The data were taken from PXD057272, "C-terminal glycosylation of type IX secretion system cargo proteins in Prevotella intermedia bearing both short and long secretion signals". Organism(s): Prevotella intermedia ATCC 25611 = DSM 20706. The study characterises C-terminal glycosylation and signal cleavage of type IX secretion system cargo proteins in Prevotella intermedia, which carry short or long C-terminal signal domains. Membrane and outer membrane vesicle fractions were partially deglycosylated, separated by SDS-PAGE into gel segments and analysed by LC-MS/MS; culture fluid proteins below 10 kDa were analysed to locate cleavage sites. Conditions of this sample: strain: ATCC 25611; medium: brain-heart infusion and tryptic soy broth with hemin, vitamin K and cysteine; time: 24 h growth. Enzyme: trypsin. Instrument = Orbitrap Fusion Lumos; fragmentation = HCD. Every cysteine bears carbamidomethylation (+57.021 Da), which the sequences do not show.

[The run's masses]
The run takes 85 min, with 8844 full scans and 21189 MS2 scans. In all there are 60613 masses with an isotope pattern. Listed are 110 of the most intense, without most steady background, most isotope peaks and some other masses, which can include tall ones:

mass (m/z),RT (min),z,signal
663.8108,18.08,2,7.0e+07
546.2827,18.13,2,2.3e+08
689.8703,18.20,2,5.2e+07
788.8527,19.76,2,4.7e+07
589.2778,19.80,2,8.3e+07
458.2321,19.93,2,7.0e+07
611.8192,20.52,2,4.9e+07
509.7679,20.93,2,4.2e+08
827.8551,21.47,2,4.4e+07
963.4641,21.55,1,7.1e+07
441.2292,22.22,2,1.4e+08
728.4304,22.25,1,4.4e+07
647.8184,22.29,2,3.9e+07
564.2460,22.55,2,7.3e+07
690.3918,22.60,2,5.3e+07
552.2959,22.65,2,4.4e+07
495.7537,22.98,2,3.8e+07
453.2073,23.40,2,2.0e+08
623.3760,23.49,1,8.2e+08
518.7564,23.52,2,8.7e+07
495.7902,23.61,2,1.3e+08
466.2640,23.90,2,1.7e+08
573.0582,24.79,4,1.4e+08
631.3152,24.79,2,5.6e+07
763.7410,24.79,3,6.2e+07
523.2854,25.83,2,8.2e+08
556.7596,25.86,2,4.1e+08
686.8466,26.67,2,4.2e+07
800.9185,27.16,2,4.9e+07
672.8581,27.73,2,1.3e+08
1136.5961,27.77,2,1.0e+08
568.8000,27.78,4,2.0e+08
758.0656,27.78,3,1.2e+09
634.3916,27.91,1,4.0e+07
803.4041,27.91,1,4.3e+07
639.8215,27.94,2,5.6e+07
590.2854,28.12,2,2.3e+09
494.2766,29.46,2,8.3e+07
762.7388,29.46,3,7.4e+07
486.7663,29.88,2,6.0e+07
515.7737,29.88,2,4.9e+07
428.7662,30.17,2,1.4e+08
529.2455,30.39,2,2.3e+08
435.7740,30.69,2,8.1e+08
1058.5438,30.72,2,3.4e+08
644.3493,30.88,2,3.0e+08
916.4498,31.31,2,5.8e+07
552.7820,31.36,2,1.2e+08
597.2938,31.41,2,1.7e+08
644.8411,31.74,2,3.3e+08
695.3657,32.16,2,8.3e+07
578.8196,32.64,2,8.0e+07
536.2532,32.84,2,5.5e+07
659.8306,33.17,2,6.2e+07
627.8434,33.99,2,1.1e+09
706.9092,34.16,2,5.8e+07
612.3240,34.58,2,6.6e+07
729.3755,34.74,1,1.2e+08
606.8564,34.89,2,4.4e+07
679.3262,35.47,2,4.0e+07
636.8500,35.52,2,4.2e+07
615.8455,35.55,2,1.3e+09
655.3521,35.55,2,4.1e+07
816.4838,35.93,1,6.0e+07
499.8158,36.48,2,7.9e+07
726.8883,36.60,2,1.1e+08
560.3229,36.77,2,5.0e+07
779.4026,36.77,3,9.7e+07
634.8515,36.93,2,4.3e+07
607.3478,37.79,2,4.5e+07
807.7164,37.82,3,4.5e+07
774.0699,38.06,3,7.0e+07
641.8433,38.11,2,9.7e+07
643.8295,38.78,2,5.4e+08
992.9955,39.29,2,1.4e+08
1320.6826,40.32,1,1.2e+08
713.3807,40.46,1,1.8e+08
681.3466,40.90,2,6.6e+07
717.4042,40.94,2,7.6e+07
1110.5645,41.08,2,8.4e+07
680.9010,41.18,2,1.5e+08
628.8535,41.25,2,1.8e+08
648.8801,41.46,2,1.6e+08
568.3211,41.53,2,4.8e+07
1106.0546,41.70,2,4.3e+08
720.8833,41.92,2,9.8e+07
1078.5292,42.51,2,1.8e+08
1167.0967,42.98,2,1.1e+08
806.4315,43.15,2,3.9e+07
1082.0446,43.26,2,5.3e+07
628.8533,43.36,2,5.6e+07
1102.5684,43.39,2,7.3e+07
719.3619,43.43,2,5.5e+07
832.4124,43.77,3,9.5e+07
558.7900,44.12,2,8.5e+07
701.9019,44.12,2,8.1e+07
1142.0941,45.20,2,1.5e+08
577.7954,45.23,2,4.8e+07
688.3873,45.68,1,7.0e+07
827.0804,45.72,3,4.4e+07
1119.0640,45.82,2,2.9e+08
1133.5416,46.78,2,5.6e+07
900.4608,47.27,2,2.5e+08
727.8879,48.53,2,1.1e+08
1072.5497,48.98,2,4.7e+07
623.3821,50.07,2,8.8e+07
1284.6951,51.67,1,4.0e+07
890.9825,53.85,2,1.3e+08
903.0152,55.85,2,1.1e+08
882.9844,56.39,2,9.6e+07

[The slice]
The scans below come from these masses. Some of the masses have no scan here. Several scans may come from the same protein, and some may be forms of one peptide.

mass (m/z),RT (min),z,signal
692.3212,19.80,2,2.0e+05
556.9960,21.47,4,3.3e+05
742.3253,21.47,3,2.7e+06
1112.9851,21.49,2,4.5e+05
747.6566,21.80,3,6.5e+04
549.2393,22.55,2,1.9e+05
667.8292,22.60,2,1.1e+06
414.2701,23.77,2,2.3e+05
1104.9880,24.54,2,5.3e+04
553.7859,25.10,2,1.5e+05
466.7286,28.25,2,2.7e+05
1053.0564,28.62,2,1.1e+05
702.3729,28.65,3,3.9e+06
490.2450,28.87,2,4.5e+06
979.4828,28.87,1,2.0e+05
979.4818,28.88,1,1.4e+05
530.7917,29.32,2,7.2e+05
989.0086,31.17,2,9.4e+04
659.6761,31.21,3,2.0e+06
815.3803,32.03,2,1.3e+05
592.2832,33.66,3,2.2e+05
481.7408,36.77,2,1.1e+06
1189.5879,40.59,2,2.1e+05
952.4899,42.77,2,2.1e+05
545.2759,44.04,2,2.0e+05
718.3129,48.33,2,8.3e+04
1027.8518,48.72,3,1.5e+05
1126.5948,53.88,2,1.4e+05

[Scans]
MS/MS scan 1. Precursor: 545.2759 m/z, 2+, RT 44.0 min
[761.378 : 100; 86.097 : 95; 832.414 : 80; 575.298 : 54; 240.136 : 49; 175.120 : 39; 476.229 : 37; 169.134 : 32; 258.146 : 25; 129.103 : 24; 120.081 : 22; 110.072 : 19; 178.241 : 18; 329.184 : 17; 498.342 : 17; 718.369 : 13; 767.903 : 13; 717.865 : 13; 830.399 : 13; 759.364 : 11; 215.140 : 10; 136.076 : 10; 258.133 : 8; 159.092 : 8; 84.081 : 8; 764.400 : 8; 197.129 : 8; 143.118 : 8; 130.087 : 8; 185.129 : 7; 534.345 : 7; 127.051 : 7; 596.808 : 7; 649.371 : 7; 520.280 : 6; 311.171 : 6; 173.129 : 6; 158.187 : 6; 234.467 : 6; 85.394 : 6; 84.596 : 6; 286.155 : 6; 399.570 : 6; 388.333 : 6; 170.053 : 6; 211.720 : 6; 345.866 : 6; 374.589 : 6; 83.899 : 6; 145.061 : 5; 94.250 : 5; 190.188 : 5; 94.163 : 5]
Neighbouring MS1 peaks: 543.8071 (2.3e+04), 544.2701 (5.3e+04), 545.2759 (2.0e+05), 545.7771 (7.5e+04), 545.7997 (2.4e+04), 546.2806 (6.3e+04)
First choice: GSIAWVWDR (high, 99%)
From: 50S ribosomal protein L7/L12 (CTI18_07150, A0A2A6ELL6)
Annotation:
immonium L/I	86.097
b2-H2O	127.051
b2	145.061
immonium W	159.092
y1	175.120
IA internal	185.129
b3-H2O	240.136
b3	258.146
WV internal	286.155
b4-H2O	311.171
b4	329.184
y3	476.229
y4	575.298
y5	761.378
y6	832.414

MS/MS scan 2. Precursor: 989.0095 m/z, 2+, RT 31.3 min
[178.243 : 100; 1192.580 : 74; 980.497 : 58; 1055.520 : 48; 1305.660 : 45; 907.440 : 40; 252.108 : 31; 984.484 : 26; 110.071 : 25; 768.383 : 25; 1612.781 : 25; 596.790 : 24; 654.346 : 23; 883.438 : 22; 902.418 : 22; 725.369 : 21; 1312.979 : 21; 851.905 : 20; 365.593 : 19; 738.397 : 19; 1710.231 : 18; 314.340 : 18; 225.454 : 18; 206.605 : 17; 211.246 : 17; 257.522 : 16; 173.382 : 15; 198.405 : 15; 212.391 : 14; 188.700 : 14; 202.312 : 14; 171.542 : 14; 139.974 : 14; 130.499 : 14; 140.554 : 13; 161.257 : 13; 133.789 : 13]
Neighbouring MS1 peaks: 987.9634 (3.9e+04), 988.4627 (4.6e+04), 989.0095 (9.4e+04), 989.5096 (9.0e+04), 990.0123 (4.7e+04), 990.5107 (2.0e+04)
First choice: LTLDGATIHATSAHGLENR (fairly high, 90%)
From: 50S ribosomal protein L7/L12 (CTI18_07150, A0A2A6ELL6)
Annotation:
immonium H	110.071
y11++	596.790
b7-H2O	654.346
y6	725.369
y8	883.438
prec-NH3++	980.497
y9	984.484
y10	1055.520
y11	1192.580
y12	1305.660

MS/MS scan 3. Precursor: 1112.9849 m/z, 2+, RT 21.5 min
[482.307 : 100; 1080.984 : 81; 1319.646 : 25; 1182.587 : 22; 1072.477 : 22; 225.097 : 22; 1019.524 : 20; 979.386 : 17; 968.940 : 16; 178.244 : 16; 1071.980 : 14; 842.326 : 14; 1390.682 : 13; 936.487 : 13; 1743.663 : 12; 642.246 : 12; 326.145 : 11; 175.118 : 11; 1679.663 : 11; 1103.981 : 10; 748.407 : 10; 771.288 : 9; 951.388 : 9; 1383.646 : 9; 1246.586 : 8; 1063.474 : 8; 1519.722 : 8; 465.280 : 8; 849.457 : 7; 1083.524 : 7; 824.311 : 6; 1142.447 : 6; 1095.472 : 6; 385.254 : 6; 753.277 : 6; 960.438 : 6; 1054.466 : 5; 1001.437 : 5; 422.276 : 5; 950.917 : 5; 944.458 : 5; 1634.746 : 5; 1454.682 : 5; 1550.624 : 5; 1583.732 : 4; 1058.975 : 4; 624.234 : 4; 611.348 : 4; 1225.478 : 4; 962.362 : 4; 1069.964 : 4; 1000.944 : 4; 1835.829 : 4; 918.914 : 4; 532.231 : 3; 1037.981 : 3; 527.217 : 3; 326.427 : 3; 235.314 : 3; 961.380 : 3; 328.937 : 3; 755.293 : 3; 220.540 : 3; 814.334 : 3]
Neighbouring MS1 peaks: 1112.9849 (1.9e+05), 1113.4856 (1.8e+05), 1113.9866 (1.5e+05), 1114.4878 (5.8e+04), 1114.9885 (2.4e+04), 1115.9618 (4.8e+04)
First choice: SHTSNDEAHYM[Oxidation]STHEPPIR (high, 99%)
From: Phenylalanine--tRNA ligase alpha subunit (pheS, A0A0T7AQ29)
Annotation:
y1	175.118
b2	225.097
b3	326.145
y3	385.254
y4-NH3	465.280
y4	482.307
b5	527.217
y5	611.348
b6-H2O	624.234
b6	642.246
y6	748.407
b7-H2O	753.277
b7	771.288
a8	814.334
b8-H2O	824.311
b8	842.326
y7	849.457
y8	936.487
a9	951.388
b9-H2O	961.380
b9-NH3	962.362
y17-CH4SO++	968.940
b9	979.386
y17++	1000.944
y17++ M+1	1001.437
y9-CH4SO	1019.524
prec-CH4SO++	1080.984
y9	1083.524
prec-H2O++	1103.981
b10	1142.447
y10-CH4SO	1182.587
b11-CH4SO	1225.478
y10	1246.586
y11-CH4SO	1319.646
y11	1383.646
y12-CH4SO	1390.682
y12	1454.682
y13-CH4SO	1519.722
b14-CH4SO	1550.624
y13	1583.732
y14-CH4SO	1634.746
b15-CH4SO	1679.663
b15	1743.663
y16-CH4SO	1835.829

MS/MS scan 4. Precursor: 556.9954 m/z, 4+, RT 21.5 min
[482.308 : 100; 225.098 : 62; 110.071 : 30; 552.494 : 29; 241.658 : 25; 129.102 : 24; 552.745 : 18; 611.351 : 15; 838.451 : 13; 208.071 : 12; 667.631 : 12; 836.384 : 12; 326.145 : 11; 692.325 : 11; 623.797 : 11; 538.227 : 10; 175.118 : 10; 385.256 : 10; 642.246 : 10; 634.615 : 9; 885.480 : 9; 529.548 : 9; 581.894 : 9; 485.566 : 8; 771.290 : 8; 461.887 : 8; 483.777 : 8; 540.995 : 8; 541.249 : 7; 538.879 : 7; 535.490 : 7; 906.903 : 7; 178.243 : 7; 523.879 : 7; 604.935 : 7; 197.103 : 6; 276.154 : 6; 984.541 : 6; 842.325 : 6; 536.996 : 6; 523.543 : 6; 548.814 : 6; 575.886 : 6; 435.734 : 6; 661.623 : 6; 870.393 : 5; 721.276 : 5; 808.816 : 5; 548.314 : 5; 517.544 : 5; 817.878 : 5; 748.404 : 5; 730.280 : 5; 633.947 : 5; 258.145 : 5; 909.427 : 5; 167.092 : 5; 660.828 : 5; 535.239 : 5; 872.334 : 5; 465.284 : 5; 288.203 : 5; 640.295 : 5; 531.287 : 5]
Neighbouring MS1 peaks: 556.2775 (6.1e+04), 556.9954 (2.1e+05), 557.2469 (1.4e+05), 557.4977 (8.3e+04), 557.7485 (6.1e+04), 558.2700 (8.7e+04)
Same neutral mass as scan 3, at another charge and at about the same time. Shared peaks include that scan's b6, b7, b8, y1, y3, y4, y5 and y6.
First choice: SHTSNDEAHYM[Oxidation]STHEPPIR (high, 99%)
From: Phenylalanine--tRNA ligase alpha subunit (pheS, A0A0T7AQ29)
Annotation:
immonium H	110.071
y1	175.118
a2	197.103
b2	225.098
y4++	241.658
y2	288.203
b3	326.145
y3	385.256
y11+++	461.887
y4-NH3	465.284
y4	482.308
y12+++	485.566
y18++++	535.239
y18++++ M+1	535.490
b14+++	538.879
prec-CH4SO++++	540.995
prec-CH4SO++++ M+1	541.249
prec-H2O++++	552.494
prec-NH3++++	552.745
b15+++	581.894
y15+++	604.935
y5	611.351
y10++	623.797
y16+++	633.947
b6	642.246
y17+++	667.631
y11++	692.325
b13-H2O++	730.280
y6	748.404
b7	771.290
b8	842.325
b15++	872.334
y15++	906.903

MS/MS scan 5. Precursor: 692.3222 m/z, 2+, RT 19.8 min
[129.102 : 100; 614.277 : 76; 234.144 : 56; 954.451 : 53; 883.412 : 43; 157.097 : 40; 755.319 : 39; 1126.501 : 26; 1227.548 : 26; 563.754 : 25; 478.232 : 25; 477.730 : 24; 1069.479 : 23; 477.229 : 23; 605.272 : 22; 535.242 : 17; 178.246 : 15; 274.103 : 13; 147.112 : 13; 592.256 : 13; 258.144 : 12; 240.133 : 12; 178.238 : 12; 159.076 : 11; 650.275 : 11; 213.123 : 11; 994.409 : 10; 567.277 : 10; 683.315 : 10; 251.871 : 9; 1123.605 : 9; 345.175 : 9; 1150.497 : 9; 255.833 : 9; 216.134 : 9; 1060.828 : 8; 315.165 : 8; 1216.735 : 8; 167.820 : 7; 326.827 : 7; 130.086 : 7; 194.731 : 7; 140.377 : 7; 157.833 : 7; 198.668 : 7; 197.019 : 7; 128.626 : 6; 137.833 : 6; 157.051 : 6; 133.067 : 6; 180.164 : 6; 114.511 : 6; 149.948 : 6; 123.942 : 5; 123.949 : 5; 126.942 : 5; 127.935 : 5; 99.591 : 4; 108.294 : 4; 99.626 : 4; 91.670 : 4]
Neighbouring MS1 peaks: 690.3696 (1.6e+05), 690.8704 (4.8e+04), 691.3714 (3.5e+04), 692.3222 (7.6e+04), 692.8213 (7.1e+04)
First choice: GVTGN[Deamidated]AKYDNESK (high, 99%)
From: 50S ribosomal protein L7/L12 (CTI18_07150, A0A2A6ELL6)
Annotation:
a2	129.102
y1-NH3	130.086
y1	147.112
b2	157.097
TG internal	159.076
y2-H2O	216.134
y2	234.144
b3-H2O	240.133
b3	258.144
TGN[Deamidated] internal	274.103
b4	315.165
y3-H2O	345.175
y4	477.229
y8++	477.730
N[Deamidated]AKY internal	478.232
y9++	535.242
y10++	563.754
y5	592.256
y11-H2O++	605.272
y11++	614.277
prec-H2O++	683.315
y6	755.319
y7	883.412
y8	954.451
y9	1069.479
y10	1126.501
b11	1150.497
y11	1227.548

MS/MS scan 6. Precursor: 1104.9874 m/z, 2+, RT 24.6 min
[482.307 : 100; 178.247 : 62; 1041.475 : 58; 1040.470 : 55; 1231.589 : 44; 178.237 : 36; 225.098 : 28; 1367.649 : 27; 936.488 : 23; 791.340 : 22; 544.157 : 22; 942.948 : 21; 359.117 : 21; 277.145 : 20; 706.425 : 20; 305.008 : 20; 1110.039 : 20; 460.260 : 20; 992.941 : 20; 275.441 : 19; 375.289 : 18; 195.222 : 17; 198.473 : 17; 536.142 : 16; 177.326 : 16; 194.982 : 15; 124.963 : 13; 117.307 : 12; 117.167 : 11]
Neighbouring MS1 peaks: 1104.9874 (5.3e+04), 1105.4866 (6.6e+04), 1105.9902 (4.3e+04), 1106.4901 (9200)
Against scan 3, this peptide measures about 15.99 Da lighter. Recurring here: scan 3's b2, y4 and y8. Shifted by that mass, divided by the ion's charge: that scan's y11 to 1367.649, y17++ to 992.941.
First choice: SHTSNDEAHYMSTHEPPIR (low, 60%)
From: Phenylalanine--tRNA ligase alpha subunit (pheS, A0A0T7AQ29), if the peptide is right
Annotation:
b2	225.098
NDE internal	359.117
y4	482.307
y8	936.488
y17++	992.941
y11	1367.649

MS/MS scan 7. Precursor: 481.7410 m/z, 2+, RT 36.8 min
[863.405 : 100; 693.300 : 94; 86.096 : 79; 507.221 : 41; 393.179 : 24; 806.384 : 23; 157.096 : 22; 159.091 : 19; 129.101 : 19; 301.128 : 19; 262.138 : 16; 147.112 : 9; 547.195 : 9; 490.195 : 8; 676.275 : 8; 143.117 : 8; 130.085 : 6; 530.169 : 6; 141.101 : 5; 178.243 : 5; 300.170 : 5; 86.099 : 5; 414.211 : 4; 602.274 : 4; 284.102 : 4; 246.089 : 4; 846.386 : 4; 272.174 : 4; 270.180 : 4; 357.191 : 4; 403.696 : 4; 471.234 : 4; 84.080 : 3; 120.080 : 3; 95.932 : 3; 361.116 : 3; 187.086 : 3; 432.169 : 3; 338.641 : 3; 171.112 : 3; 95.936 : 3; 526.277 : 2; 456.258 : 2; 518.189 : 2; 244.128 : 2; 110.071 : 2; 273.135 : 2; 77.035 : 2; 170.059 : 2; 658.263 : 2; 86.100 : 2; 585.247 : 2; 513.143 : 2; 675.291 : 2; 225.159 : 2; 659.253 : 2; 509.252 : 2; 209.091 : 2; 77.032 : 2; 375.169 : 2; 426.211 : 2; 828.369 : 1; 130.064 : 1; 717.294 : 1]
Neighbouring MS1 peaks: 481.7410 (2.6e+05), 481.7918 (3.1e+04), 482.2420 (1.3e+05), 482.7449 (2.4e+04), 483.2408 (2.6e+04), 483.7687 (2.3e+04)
First choice: VGIWNMDK (high, 99%)
From: 50S ribosomal protein L7/L12 (CTI18_07150, A0A2A6ELL6)
Annotation:
immonium K-NH3	84.080
immonium L/I	86.096
a2	129.101
y1-NH3	130.085
GI-CO internal	143.117
y1	147.112
b2	157.096
immonium W	159.091
GI internal	171.112
y2-H2O	244.128
NM internal	246.089
y2	262.138
b3	270.180
IW-CO internal	272.174
WN-CO internal	273.135
IW internal	300.170
WN internal	301.128
y5-NH3++	338.641
GIW internal	357.191
NMD internal	361.116
y3-H2O	375.169
y3	393.179
y6++	403.696
IWN internal	414.211
WNM internal	432.169
b4	456.258
GIWN internal	471.234
y4-NH3	490.195
y4	507.221
WNMD internal	547.195
y5-H2O	675.291
y5-NH3	676.275
y5	693.300
y6	806.384
y7-NH3	846.386
y7	863.405

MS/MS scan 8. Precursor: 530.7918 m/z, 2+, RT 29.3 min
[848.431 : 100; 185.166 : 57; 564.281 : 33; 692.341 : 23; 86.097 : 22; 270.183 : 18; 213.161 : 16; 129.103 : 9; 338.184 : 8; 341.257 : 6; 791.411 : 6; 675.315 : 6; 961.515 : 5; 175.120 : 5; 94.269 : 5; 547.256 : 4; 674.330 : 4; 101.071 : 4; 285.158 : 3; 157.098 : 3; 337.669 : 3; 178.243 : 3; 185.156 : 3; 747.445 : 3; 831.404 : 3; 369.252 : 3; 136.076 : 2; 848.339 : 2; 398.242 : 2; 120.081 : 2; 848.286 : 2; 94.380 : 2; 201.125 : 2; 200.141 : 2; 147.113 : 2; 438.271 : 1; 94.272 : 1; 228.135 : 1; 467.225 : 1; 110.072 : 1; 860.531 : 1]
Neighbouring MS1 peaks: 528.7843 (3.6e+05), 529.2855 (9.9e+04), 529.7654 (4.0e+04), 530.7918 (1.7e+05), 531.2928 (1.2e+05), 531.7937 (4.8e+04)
First choice: VIGVQPEYR (high, 99%)
From: Uncharacterized protein (CTM46_04200, A0A2D3LJK6)
Annotation:
immonium L/I	86.097
immonium Q	101.071
GV-CO internal	129.103
immonium Y	136.076
GV internal	157.098
y1	175.120
a2	185.166
VQ-CO internal	200.141
b2	213.161
VQ internal	228.135
b3	270.183
GVQ internal	285.158
y5-H2O++	337.669
y2	338.184
a4	341.257
b4	369.252
IGVQ internal	398.242
y3	467.225
y4-NH3	547.256
y4	564.281
y5-H2O	674.330
y5-NH3	675.315
y5	692.341
y6	791.411
y7-NH3	831.404
y7	848.431
y8	961.515

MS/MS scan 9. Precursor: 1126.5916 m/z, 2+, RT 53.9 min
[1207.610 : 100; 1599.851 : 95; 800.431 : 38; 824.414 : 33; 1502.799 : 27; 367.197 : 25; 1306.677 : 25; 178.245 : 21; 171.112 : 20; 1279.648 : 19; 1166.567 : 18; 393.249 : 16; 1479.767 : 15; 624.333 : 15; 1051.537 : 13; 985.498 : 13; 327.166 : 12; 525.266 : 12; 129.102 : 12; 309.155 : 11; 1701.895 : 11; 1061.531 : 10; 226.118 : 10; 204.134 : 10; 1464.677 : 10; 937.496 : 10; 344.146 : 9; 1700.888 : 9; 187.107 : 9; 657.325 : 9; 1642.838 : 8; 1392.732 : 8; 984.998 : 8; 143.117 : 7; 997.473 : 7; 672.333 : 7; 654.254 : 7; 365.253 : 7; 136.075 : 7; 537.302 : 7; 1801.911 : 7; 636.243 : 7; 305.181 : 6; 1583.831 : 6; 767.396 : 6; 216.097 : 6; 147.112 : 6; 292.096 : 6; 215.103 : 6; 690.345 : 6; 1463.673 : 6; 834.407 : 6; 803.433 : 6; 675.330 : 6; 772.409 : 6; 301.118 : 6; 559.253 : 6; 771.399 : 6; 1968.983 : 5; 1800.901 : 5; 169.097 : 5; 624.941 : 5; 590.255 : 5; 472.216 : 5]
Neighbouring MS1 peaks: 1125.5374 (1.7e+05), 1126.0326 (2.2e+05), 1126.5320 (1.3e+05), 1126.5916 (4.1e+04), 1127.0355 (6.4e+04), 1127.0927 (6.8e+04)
First choice: AVLPAGTYSLIDNIGESGIYAK (high, 99%)
From: a variant or close relative of Uncharacterized protein (CTM53_10640, A0AAJ3RR76)
Annotation:
y1-H2O	129.102
immonium Y	136.075
a2	143.117
y1	147.112
b2	171.112
PAG internal	226.118
PAGT internal	327.166
y7	767.396
y8	824.414
y9	937.496
y19++	984.998
y19++ M+1	985.498
y10	1051.537
y11	1166.567
y12	1279.648
y13	1392.732
y14	1479.767
y15	1642.838
y17	1800.901
y17 M+1	1801.911
y19	1968.983
Another precursor seems to contribute: GSM[Oxidation]FNTPPVVPIYTAMENLR/2 at m/z 1127.05, with b3 292.096, b6 654.254, y7 834.407, y8 997.473, y10 1207.610, y11 1306.677, y13 1502.799, y14 1599.851

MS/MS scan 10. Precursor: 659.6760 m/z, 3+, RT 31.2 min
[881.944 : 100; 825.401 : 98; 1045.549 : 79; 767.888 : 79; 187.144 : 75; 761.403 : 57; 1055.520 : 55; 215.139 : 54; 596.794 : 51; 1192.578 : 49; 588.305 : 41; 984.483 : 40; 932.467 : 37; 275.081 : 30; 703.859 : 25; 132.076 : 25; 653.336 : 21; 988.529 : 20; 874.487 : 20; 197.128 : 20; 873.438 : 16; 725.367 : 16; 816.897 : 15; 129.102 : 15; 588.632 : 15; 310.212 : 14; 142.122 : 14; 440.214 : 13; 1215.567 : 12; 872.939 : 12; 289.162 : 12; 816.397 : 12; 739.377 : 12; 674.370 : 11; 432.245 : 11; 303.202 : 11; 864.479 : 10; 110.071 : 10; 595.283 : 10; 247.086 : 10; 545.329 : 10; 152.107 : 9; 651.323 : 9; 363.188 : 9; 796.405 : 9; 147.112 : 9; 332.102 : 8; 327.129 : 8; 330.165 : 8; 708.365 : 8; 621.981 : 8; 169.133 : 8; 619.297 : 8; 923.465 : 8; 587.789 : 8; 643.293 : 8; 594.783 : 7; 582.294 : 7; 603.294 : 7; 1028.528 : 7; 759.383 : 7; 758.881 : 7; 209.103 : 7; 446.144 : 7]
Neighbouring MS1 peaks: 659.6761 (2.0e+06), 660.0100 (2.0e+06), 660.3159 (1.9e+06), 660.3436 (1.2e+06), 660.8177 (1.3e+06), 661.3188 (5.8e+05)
The same neutral mass as scan 2, at another charge and at about the same time. Recurring here: scan 2's y6, y9, y10, y11 and y11++.
First choice: LTLDGATIHATSAHGLENR (high, 99%)
From: 50S ribosomal protein L7/L12 (CTI18_07150, A0A2A6ELL6)
Annotation:
immonium H	110.071
a2	187.144
b2-H2O	197.128
HA internal	209.103
b2	215.139
y2	289.162
b3-H2O	310.212
TLD internal	330.165
y6++	363.188
y11-H2O++	587.789
y5	588.305
y11++	596.794
y18+++	621.981
y12++	653.336
y13++	703.859
y6	725.367
y14++	739.377
y15-H2O++	758.881
y15-NH3++	759.383
y15++	767.888
y7	796.405
y16-H2O++	816.397
y16-H2O++ M+1	816.897
y16++	825.401
y17-H2O++	872.939
y17-NH3++	873.438
y17++	881.944
y18-H2O++	923.465
y18++	932.467
y9	984.483
y10	1055.520
y11	1192.578

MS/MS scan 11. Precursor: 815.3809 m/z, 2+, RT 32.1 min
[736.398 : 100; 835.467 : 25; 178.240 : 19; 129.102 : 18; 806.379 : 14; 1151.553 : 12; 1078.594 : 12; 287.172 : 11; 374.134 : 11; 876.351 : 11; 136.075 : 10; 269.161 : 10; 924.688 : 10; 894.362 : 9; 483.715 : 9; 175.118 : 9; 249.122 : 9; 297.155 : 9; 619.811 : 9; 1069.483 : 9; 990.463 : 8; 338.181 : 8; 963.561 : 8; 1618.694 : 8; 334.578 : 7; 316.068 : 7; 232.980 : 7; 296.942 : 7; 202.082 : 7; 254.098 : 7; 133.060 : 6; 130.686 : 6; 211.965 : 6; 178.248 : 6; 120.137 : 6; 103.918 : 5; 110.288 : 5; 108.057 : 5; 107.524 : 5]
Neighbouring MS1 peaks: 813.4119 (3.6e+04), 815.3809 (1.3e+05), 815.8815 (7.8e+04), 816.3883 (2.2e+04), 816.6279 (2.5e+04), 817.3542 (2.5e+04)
First choice: EFDCDKVPTTVYR (high, 99%)
From: 4-alpha-glucanotransferase (CTI18_09180, A0A2G8IDR8)
Annotation:
immonium Y	136.075
y1	175.118
a2	249.122
y2	338.181
b3-H2O	374.134
y10++	619.811
y6	736.398
prec-H2O++	806.379
y7	835.467
b7-H2O	876.351
b7	894.362
y8	963.561
y9	1078.594

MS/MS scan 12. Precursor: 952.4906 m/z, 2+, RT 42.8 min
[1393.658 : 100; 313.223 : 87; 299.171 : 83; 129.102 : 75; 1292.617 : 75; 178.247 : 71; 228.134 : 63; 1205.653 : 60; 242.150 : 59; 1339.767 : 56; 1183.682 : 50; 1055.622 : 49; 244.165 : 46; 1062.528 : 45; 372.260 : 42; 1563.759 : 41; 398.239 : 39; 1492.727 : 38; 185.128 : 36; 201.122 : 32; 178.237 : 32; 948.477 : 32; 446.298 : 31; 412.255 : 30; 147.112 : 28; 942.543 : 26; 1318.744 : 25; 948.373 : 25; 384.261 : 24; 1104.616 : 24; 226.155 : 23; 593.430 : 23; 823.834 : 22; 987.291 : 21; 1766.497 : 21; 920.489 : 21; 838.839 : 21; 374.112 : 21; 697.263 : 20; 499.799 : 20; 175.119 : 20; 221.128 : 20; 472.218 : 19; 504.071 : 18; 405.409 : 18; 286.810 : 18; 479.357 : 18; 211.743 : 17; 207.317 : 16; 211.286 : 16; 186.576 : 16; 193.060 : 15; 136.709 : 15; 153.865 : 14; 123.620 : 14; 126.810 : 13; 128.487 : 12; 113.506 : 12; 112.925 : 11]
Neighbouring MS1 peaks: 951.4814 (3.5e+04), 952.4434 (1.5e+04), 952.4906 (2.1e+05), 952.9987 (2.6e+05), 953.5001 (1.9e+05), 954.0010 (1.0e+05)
First choice: IAGVAVTSE[Methyl]NCNDLSVIK (fairly high, 90%)
From: 50S ribosomal protein L7/L12 (CTI18_07150, A0A2A6ELL6)
Annotation:
y1-H2O	129.102
y1	147.112
b2	185.128
AGV internal	228.134
b3	242.150
AGVA internal	299.171
a5	384.261
b5	412.255
y4	446.298
y8	948.477
y9	1062.528
y11	1292.617
y12	1393.658
y13	1492.727
y14	1563.759

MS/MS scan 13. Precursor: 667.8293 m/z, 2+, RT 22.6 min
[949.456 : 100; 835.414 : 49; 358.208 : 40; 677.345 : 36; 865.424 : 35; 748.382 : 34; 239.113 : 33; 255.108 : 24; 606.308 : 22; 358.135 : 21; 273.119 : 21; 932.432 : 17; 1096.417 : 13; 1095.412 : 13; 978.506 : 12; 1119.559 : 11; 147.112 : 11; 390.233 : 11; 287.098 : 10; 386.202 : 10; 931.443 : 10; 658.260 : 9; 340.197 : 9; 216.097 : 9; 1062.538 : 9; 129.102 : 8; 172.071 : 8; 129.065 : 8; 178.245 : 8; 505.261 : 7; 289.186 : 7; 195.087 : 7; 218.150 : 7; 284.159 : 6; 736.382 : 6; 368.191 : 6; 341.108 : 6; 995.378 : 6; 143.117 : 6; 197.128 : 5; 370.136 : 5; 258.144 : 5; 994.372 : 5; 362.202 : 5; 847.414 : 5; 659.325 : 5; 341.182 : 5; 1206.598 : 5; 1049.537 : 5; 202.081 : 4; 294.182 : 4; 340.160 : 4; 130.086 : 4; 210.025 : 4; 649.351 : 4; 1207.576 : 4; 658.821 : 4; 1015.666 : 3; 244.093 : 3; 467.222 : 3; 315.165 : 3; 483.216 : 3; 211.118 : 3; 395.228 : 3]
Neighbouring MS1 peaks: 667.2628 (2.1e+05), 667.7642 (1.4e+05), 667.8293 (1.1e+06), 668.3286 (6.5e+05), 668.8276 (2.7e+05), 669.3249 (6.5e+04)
First choice: GASGINSAATDTAAK (high, 99%)
From: 50S ribosomal protein L7/L12 (CTI18_07150, A0A2A6ELL6)
Annotation:
b2	129.065
y1-H2O	129.102
y1-NH3	130.086
y1	147.112
NS internal	202.081
b3	216.097
y2	218.150
b4-H2O	255.108
SGI internal	258.144
b4	273.119
y3	289.186
INS internal	315.165
a5	358.208
b5-H2O	368.191
b5	386.202
y4	390.233
b6-NH3	483.216
y5	505.261
y6	606.308
prec-H2O++	658.821
prec-H2O++ M+1	659.325
y7	677.345
y8	748.382
y9	835.414
y10-H2O	931.443
y10-NH3	932.432
y10	949.456
y11	1062.538
y12	1119.559
y13	1206.598
Another precursor seems to contribute: NGDAIESSTVSQK/2 at m/z 668.32, with b2 172.071, b3 287.098, b4 358.135, y3 362.202, y6 649.351, y7 736.382, y8 865.424, y9 978.506, y10 1049.537

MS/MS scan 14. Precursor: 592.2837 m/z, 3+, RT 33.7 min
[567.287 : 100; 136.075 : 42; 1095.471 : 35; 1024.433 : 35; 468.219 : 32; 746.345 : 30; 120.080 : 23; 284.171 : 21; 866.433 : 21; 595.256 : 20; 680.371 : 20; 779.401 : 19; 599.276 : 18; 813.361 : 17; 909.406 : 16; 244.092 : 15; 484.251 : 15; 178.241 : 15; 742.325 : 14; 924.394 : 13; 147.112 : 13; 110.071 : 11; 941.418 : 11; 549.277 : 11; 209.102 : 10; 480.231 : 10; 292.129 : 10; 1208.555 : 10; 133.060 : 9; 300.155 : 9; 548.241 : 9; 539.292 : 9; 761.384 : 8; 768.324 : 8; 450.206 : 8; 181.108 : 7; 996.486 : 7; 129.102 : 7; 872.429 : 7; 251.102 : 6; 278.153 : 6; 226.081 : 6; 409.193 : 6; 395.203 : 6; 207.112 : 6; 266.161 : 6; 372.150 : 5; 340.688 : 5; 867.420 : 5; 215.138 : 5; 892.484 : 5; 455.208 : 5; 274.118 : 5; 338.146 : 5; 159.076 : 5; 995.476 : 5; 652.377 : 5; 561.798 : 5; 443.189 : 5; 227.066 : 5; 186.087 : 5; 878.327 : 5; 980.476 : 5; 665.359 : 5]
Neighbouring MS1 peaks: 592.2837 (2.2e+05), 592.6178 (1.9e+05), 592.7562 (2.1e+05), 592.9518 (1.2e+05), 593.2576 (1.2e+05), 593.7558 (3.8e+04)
First choice: HASTAVIADYFDAEHK (high, 99%)
From: Phosphoglycerate kinase (pgk, A0A2M8THZ8)
Annotation:
immonium H	110.071
immonium F	120.080
y1-H2O	129.102
immonium Y	136.075
y1	147.112
AS internal	159.076
a2	181.108
y3++	207.112
b2	209.102
y2-H2O	266.161
y2	284.171
IAD internal	300.155
AEH internal	338.146
b7++	340.688
y3-H2O	395.203
b5-H2O	450.206
y7++	455.208
b5	468.219
y4	484.251
a6	539.292
y9++	548.241
b6-H2O	549.277
b6	567.287
y5	599.276
a7	652.377
b7	680.371
y6	746.345
b9	866.433
y7	909.406
y8	1024.433
y9	1095.471
y10	1208.555
Another precursor seems to contribute: DQQAFDAMMK/2 at m/z 592.76, with b2 244.092, y2 278.153, b3 372.150, y3 409.193, b4 443.189, y4 480.231, y5 595.256, y6 742.325, y7 813.361, y8 941.418

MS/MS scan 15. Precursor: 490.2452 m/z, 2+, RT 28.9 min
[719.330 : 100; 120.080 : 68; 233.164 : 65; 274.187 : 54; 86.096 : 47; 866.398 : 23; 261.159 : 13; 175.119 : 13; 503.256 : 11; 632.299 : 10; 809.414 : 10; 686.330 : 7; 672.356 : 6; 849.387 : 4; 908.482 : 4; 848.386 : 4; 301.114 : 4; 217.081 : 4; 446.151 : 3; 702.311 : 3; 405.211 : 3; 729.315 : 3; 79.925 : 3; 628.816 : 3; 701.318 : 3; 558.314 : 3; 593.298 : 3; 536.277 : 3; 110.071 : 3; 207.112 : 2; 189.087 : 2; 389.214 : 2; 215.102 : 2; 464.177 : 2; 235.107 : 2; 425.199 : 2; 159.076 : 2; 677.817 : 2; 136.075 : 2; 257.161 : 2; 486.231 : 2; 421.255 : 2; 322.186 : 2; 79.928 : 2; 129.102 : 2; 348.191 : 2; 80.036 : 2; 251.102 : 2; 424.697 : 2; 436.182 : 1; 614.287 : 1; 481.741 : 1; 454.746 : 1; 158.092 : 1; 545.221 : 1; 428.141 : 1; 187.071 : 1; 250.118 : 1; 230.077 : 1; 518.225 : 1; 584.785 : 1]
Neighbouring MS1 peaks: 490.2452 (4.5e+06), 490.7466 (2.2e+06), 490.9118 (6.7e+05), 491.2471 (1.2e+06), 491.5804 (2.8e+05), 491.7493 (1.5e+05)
First choice: LFSENDVR (high, 99%)
From: Phenylalanine--tRNA ligase alpha subunit (pheS, A0A0T7AQ29)
Annotation:
immonium L/I	86.096
immonium F	120.080
y1-NH3	158.092
y1	175.119
SE-CO internal	189.087
FS-CO internal	207.112
DV internal	215.102
SE internal	217.081
ND internal	230.077
a2	233.164
FS internal	235.107
y2-NH3	257.161
b2	261.159
y2	274.187
b3	348.191
y3	389.214
y7-H2O++	424.697
SEND internal	446.151
y4-NH3	486.231
y4	503.256
y5-H2O	614.287
y5	632.299
y6-H2O	701.318
y6-NH3	702.311
y6	719.330
y7-H2O	848.386
y7-H2O M+1	849.387
y7	866.398

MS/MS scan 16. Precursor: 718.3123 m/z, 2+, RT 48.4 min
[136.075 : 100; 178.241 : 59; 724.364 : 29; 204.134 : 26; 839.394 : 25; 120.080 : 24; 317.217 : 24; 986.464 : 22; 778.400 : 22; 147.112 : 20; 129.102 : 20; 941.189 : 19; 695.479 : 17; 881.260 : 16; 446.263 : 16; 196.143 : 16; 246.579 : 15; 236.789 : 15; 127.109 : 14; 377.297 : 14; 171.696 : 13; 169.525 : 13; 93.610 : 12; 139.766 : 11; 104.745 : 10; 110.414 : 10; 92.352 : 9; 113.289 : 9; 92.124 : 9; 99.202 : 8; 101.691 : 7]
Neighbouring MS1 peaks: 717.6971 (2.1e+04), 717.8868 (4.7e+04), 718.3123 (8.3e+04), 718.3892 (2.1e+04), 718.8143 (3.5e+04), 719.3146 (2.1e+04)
First choice: YGDNFDFMELGK (high, 99%)
From: starch synthase (CLI71_11850, A0A2A6ECM1)
Annotation:
immonium F	120.080
y1-H2O	129.102
immonium Y	136.075
y1	147.112
y2	204.134
y3	317.217
y4	446.263
y6	724.364
y7	839.394
y8	986.464

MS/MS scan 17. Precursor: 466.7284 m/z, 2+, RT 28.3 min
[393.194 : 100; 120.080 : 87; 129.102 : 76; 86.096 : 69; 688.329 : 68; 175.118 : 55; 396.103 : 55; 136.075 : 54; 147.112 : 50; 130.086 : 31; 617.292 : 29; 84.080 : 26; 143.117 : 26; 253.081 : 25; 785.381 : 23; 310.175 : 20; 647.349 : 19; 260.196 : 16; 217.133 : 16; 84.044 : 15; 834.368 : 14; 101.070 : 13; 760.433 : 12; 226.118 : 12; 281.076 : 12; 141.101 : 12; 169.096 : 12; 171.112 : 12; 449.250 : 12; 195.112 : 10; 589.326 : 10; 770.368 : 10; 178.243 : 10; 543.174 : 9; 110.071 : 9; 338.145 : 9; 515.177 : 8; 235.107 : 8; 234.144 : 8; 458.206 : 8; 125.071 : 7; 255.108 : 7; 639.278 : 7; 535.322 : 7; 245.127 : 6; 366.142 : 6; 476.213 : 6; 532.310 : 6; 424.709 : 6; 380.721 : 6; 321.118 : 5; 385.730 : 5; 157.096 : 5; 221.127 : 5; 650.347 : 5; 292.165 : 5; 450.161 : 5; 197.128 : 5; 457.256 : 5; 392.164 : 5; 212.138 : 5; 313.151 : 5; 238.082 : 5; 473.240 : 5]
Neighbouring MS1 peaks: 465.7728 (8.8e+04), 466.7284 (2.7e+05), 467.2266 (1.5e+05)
First choice: FPAGSYYK (high, 99%)
From: Uncharacterized protein (CTM53_10640, A0AAJ3RR76)
Annotation:
immonium K-NH3	84.080
immonium F	120.080
y1-H2O	129.102
y1-NH3	130.086
immonium Y	136.075
PA-CO internal	141.101
y1	147.112
PA internal	169.096
a2	217.133
PAG internal	226.118
b2	245.127
y2-H2O	292.165
y2	310.175
PAGS internal	313.151
y7++	393.194
y3	473.240
PAGSY internal	476.213
y5	617.292
PAGSYY internal	639.278
y6	688.329
y7	785.381

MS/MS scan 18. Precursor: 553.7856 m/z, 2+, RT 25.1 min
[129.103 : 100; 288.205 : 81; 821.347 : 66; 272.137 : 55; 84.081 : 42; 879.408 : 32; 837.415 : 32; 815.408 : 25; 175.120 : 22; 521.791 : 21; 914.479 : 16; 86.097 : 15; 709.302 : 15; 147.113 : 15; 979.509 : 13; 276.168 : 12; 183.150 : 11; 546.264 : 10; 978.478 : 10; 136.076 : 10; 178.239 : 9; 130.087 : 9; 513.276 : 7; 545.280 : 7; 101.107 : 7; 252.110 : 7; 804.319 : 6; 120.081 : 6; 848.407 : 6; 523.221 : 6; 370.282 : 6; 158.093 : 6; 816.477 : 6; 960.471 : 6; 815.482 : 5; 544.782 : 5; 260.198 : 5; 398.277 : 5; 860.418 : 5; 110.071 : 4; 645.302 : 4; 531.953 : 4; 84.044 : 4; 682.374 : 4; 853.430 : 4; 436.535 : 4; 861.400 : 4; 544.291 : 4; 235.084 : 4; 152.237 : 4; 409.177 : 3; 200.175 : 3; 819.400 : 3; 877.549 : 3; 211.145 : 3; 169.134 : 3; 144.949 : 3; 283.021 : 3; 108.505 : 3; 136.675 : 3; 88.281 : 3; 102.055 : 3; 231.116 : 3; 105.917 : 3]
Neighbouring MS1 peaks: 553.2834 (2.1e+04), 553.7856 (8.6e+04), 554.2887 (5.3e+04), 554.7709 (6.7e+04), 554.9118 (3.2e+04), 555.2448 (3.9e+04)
First choice: KVGIWNM[Oxidation]DK (high, 99%)
From: 50S ribosomal protein L7/L12 (CTI18_07150, A0A2A6ELL6)
Annotation:
immonium K-NH3	84.081
immonium L/I	86.097
a1	101.107
y1-H2O	129.103
y1-NH3	130.087
y1	147.113
a2	200.175
b2-NH3	211.145
a4	370.282
b4	398.277
y3	409.177
prec-CH4SO++	521.791
y4	523.221
prec-H2O++	544.782
prec-NH3++	545.280
y5-CH4SO	645.302
y5	709.302
y7-CH4SO	815.408
y7-H2O	861.400
y7	879.408
y8-CH4SO	914.479
b8	960.471
y8	978.478

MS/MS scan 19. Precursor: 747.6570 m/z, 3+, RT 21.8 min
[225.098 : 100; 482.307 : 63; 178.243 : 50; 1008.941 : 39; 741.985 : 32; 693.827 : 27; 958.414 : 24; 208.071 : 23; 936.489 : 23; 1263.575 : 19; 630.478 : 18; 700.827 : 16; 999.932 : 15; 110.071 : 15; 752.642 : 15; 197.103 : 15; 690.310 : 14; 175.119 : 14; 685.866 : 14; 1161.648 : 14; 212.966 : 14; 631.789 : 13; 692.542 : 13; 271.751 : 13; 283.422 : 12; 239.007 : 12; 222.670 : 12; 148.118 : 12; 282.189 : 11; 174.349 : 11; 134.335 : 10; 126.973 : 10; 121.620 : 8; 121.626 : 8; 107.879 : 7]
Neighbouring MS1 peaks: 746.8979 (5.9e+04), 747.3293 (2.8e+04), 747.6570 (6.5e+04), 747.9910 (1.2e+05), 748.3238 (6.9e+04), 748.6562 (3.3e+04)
First choice: SHTSNDEAHYM[Dioxidation]STHEPPIR (low, 40%)
From: Phenylalanine--tRNA ligase alpha subunit (pheS, A0A0T7AQ29), if the peptide is right
Annotation:
immonium H	110.071
y1	175.119
a2	197.103
b2	225.098
y4	482.307
y10++	631.789
prec-NH3+++	741.985
y8	936.489
y16++	958.414
y17-H2O++	999.932
y17++	1008.941

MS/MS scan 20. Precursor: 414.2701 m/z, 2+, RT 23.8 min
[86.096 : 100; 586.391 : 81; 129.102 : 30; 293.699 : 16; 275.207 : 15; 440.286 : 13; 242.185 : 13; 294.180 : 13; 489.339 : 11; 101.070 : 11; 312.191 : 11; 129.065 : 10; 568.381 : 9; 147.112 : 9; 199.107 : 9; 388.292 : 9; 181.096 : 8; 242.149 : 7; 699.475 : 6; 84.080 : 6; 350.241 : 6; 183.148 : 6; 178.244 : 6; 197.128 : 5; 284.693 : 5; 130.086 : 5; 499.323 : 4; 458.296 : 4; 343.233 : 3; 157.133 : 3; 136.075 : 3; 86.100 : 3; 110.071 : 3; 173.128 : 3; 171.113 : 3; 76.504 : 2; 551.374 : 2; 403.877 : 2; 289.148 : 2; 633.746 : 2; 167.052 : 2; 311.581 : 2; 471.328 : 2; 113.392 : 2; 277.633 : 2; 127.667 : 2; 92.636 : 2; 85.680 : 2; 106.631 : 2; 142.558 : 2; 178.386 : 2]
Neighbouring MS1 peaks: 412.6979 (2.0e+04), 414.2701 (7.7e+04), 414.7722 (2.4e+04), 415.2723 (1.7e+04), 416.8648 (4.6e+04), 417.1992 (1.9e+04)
First choice: GALPTLKK (high, 99%)
From: Phosphoglycerate kinase (pgk, A0A2M8THZ8)
Annotation:
immonium K-NH3	84.080
immonium L/I	86.096
a2	101.070
b2	129.065
y1-H2O	129.102
y1-NH3	130.086
y1	147.112
PT-CO internal	171.113
PT-H2O internal	181.096
PT internal	199.107
b3	242.149
LK internal	242.185
y2	275.207
y5-H2O++	284.693
y5++	293.699
LPT-H2O internal	294.180
LPT internal	312.191
TLK internal	343.233
y6++	350.241
y3	388.292
PTLK internal	440.286
y4-H2O	471.328
y4	489.339
y5-H2O	568.381
y5	586.391
y6	699.475

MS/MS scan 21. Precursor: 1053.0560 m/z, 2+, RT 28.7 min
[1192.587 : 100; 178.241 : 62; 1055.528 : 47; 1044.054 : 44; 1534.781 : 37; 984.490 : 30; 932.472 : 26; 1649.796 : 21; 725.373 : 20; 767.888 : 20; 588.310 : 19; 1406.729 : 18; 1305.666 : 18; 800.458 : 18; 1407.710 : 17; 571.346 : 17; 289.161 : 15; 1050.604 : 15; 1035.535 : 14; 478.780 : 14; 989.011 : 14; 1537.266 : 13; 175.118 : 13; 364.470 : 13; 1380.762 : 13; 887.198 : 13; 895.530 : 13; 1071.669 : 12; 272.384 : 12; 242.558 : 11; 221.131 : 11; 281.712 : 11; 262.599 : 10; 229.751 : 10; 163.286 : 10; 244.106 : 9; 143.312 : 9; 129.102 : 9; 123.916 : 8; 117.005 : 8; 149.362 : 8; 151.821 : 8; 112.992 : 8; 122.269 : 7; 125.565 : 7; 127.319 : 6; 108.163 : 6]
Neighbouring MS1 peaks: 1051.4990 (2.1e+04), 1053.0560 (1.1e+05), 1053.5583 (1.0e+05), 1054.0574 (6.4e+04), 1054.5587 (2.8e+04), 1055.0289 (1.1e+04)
Relative to scan 10, the neutral mass is about 128.09 Da heavier. The peaks in common include scan 10's y2, y5, y6, y9, y10, y11, y15++ and y18++.
First choice: KLTLDGATIHATSAHGLENR (high, 99%)
From: 50S ribosomal protein L7/L12 (CTI18_07150, A0A2A6ELL6)
Annotation:
y1	175.118
y2	289.161
b5	571.346
y5	588.310
y6	725.373
y15++	767.888
b8	800.458
b9-H2O	895.530
y18++	932.472
y9	984.490
y19++	989.011
prec-H2O++	1044.054
b10	1050.604
y10	1055.528
y11	1192.587
y12	1305.666
b14	1380.762
y13	1406.729
y15	1534.781
y16	1649.796

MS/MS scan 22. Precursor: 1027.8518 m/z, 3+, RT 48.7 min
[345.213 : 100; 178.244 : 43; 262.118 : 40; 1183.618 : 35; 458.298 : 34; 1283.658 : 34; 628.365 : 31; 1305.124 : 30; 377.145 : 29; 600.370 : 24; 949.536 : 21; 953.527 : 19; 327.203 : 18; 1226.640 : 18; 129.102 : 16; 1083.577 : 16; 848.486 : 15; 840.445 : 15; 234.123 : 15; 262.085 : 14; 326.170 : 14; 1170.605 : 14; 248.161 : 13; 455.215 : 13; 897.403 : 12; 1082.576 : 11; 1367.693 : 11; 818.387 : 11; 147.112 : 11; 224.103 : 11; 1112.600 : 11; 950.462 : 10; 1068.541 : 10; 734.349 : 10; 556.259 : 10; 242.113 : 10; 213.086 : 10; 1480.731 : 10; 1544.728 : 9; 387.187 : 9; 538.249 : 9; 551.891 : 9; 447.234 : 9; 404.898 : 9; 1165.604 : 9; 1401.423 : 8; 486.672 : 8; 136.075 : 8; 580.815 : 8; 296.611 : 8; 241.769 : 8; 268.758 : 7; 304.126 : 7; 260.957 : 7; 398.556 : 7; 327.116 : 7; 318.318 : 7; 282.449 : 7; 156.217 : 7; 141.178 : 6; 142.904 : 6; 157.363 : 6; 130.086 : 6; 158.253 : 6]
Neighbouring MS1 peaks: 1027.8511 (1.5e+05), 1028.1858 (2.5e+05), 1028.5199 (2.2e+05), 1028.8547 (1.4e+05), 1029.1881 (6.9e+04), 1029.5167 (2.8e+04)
First choice: KITDGLPDLETPSGINM[Oxidation]GGGYTGYGILPTK (high, 99%)
From: Uncharacterized protein (CTM46_04200, A0A2D3LJK6)
Annotation:
y1-H2O	129.102
y1-NH3	130.086
immonium Y	136.075
y1	147.112
PD internal	213.086
PSG-H2O internal	224.103
PSG internal	242.113
y2	248.161
NM[Oxidation] internal	262.085
LPD internal	326.170
y3-H2O	327.203
y3	345.213
ITDG internal	387.187
PDLE internal	455.215
y4	458.298
PDLET internal	556.259
a6	600.370
b6	628.365
b8	840.445
y8	848.486
y9	949.536
b9	953.527
b10	1082.576
y10	1112.600
b11-H2O	1165.604
b11	1183.618
y12	1226.640
y13	1283.658
b13	1367.693
y15-CH4SO	1480.731
y15	1544.728
Another precursor seems to contribute: NFDVPTDLDYLHITTNNTIYGTEYHK/3 at m/z 1028.82, with b2 262.118, b3 377.145, y3 447.234, y6 734.349, y7 897.403

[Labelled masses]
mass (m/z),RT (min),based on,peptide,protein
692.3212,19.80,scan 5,GVTGN[Deamidated]AKYDNESK,50S ribosomal protein L7/L12 (A0A2A6ELL6)
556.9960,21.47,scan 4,SHTSNDEAHYM[Oxidation]STHEPPIR,pheS
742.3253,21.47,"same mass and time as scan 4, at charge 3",SHTSNDEAHYM[Oxidation]STHEPPIR,pheS
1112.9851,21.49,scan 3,SHTSNDEAHYM[Oxidation]STHEPPIR,pheS
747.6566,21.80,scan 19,SHTSNDEAHYM[Dioxidation]STHEPPIR (only a guess),"pheS, if the peptide is right"
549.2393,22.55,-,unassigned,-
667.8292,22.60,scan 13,GASGINSAATDTAAK,50S ribosomal protein L7/L12 (A0A2A6ELL6)
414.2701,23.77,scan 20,GALPTLKK,pgk
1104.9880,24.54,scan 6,SHTSNDEAHYMSTHEPPIR (uncertain),"pheS, if the peptide is right"
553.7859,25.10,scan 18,KVGIWNM[Oxidation]DK,50S ribosomal protein L7/L12 (A0A2A6ELL6)
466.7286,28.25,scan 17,FPAGSYYK,Uncharacterized protein (A0AAJ3RR76)
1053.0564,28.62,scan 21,KLTLDGATIHATSAHGLENR,50S ribosomal protein L7/L12 (A0A2A6ELL6)
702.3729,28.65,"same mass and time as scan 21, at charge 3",KLTLDGATIHATSAHGLENR,50S ribosomal protein L7/L12 (A0A2A6ELL6)
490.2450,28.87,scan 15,LFSENDVR,pheS
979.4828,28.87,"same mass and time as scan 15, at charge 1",LFSENDVR,pheS
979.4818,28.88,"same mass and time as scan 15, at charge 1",LFSENDVR,pheS
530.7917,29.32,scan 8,VIGVQPEYR,Uncharacterized protein (A0A2D3LJK6)
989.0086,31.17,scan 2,LTLDGATIHATSAHGLENR,50S ribosomal protein L7/L12 (A0A2A6ELL6)
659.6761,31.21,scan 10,LTLDGATIHATSAHGLENR,50S ribosomal protein L7/L12 (A0A2A6ELL6)
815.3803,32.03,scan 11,EFDCDKVPTTVYR,4-alpha-glucanotransferase (A0A2G8IDR8)
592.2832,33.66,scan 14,HASTAVIADYFDAEHK,pgk
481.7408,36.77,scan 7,VGIWNMDK,50S ribosomal protein L7/L12 (A0A2A6ELL6)
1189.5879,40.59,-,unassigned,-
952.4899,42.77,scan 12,IAGVAVTSE[Methyl]NCNDLSVIK,50S ribosomal protein L7/L12 (A0A2A6ELL6)
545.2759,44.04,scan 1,GSIAWVWDR,50S ribosomal protein L7/L12 (A0A2A6ELL6)
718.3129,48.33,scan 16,YGDNFDFMELGK,starch synthase (A0A2A6ECM1)
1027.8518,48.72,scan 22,KITDGLPDLETPSGINM[Oxidation]GGGYTGYGILPTK,Uncharacterized protein (A0A2D3LJK6)
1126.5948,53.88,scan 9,AVLPAGTYSLIDNIGESGIYAK,a variant or close relative of Uncharacterized protein (A0AAJ3RR76)

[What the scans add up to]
- Scans 1, 2, 5, 7, 10, 12, 13, 18 and 21: 8 peptides of 50S ribosomal protein L7/L12 (CTI18_07150, A0A2A6ELL6). These scans cover residues 26-76, 95-103, 178-186 and 233-247 of its 281 residues.
- Scans 3, 4 and 15: 2 peptides of Phenylalanine--tRNA ligase alpha subunit (pheS, A0A0T7AQ29). These scans cover residues 172-190 and 330-337 of its 346 residues. Scans 6 and 19 may belong here too.
- Scans 8 and 22: 2 peptides of Uncharacterized protein (CTM46_04200, A0A2D3LJK6). These scans cover residues 68-76 and 145-174 of its 184 residues.
- Scans 9 and 17: 2 peptides of Uncharacterized protein (CTM53_10640, A0AAJ3RR76) or of its close relatives.
- Scans 14 and 20: 2 peptides of Phosphoglycerate kinase (pgk, A0A2M8THZ8). These scans cover residues 37-44 and 170-185 of its 416 residues.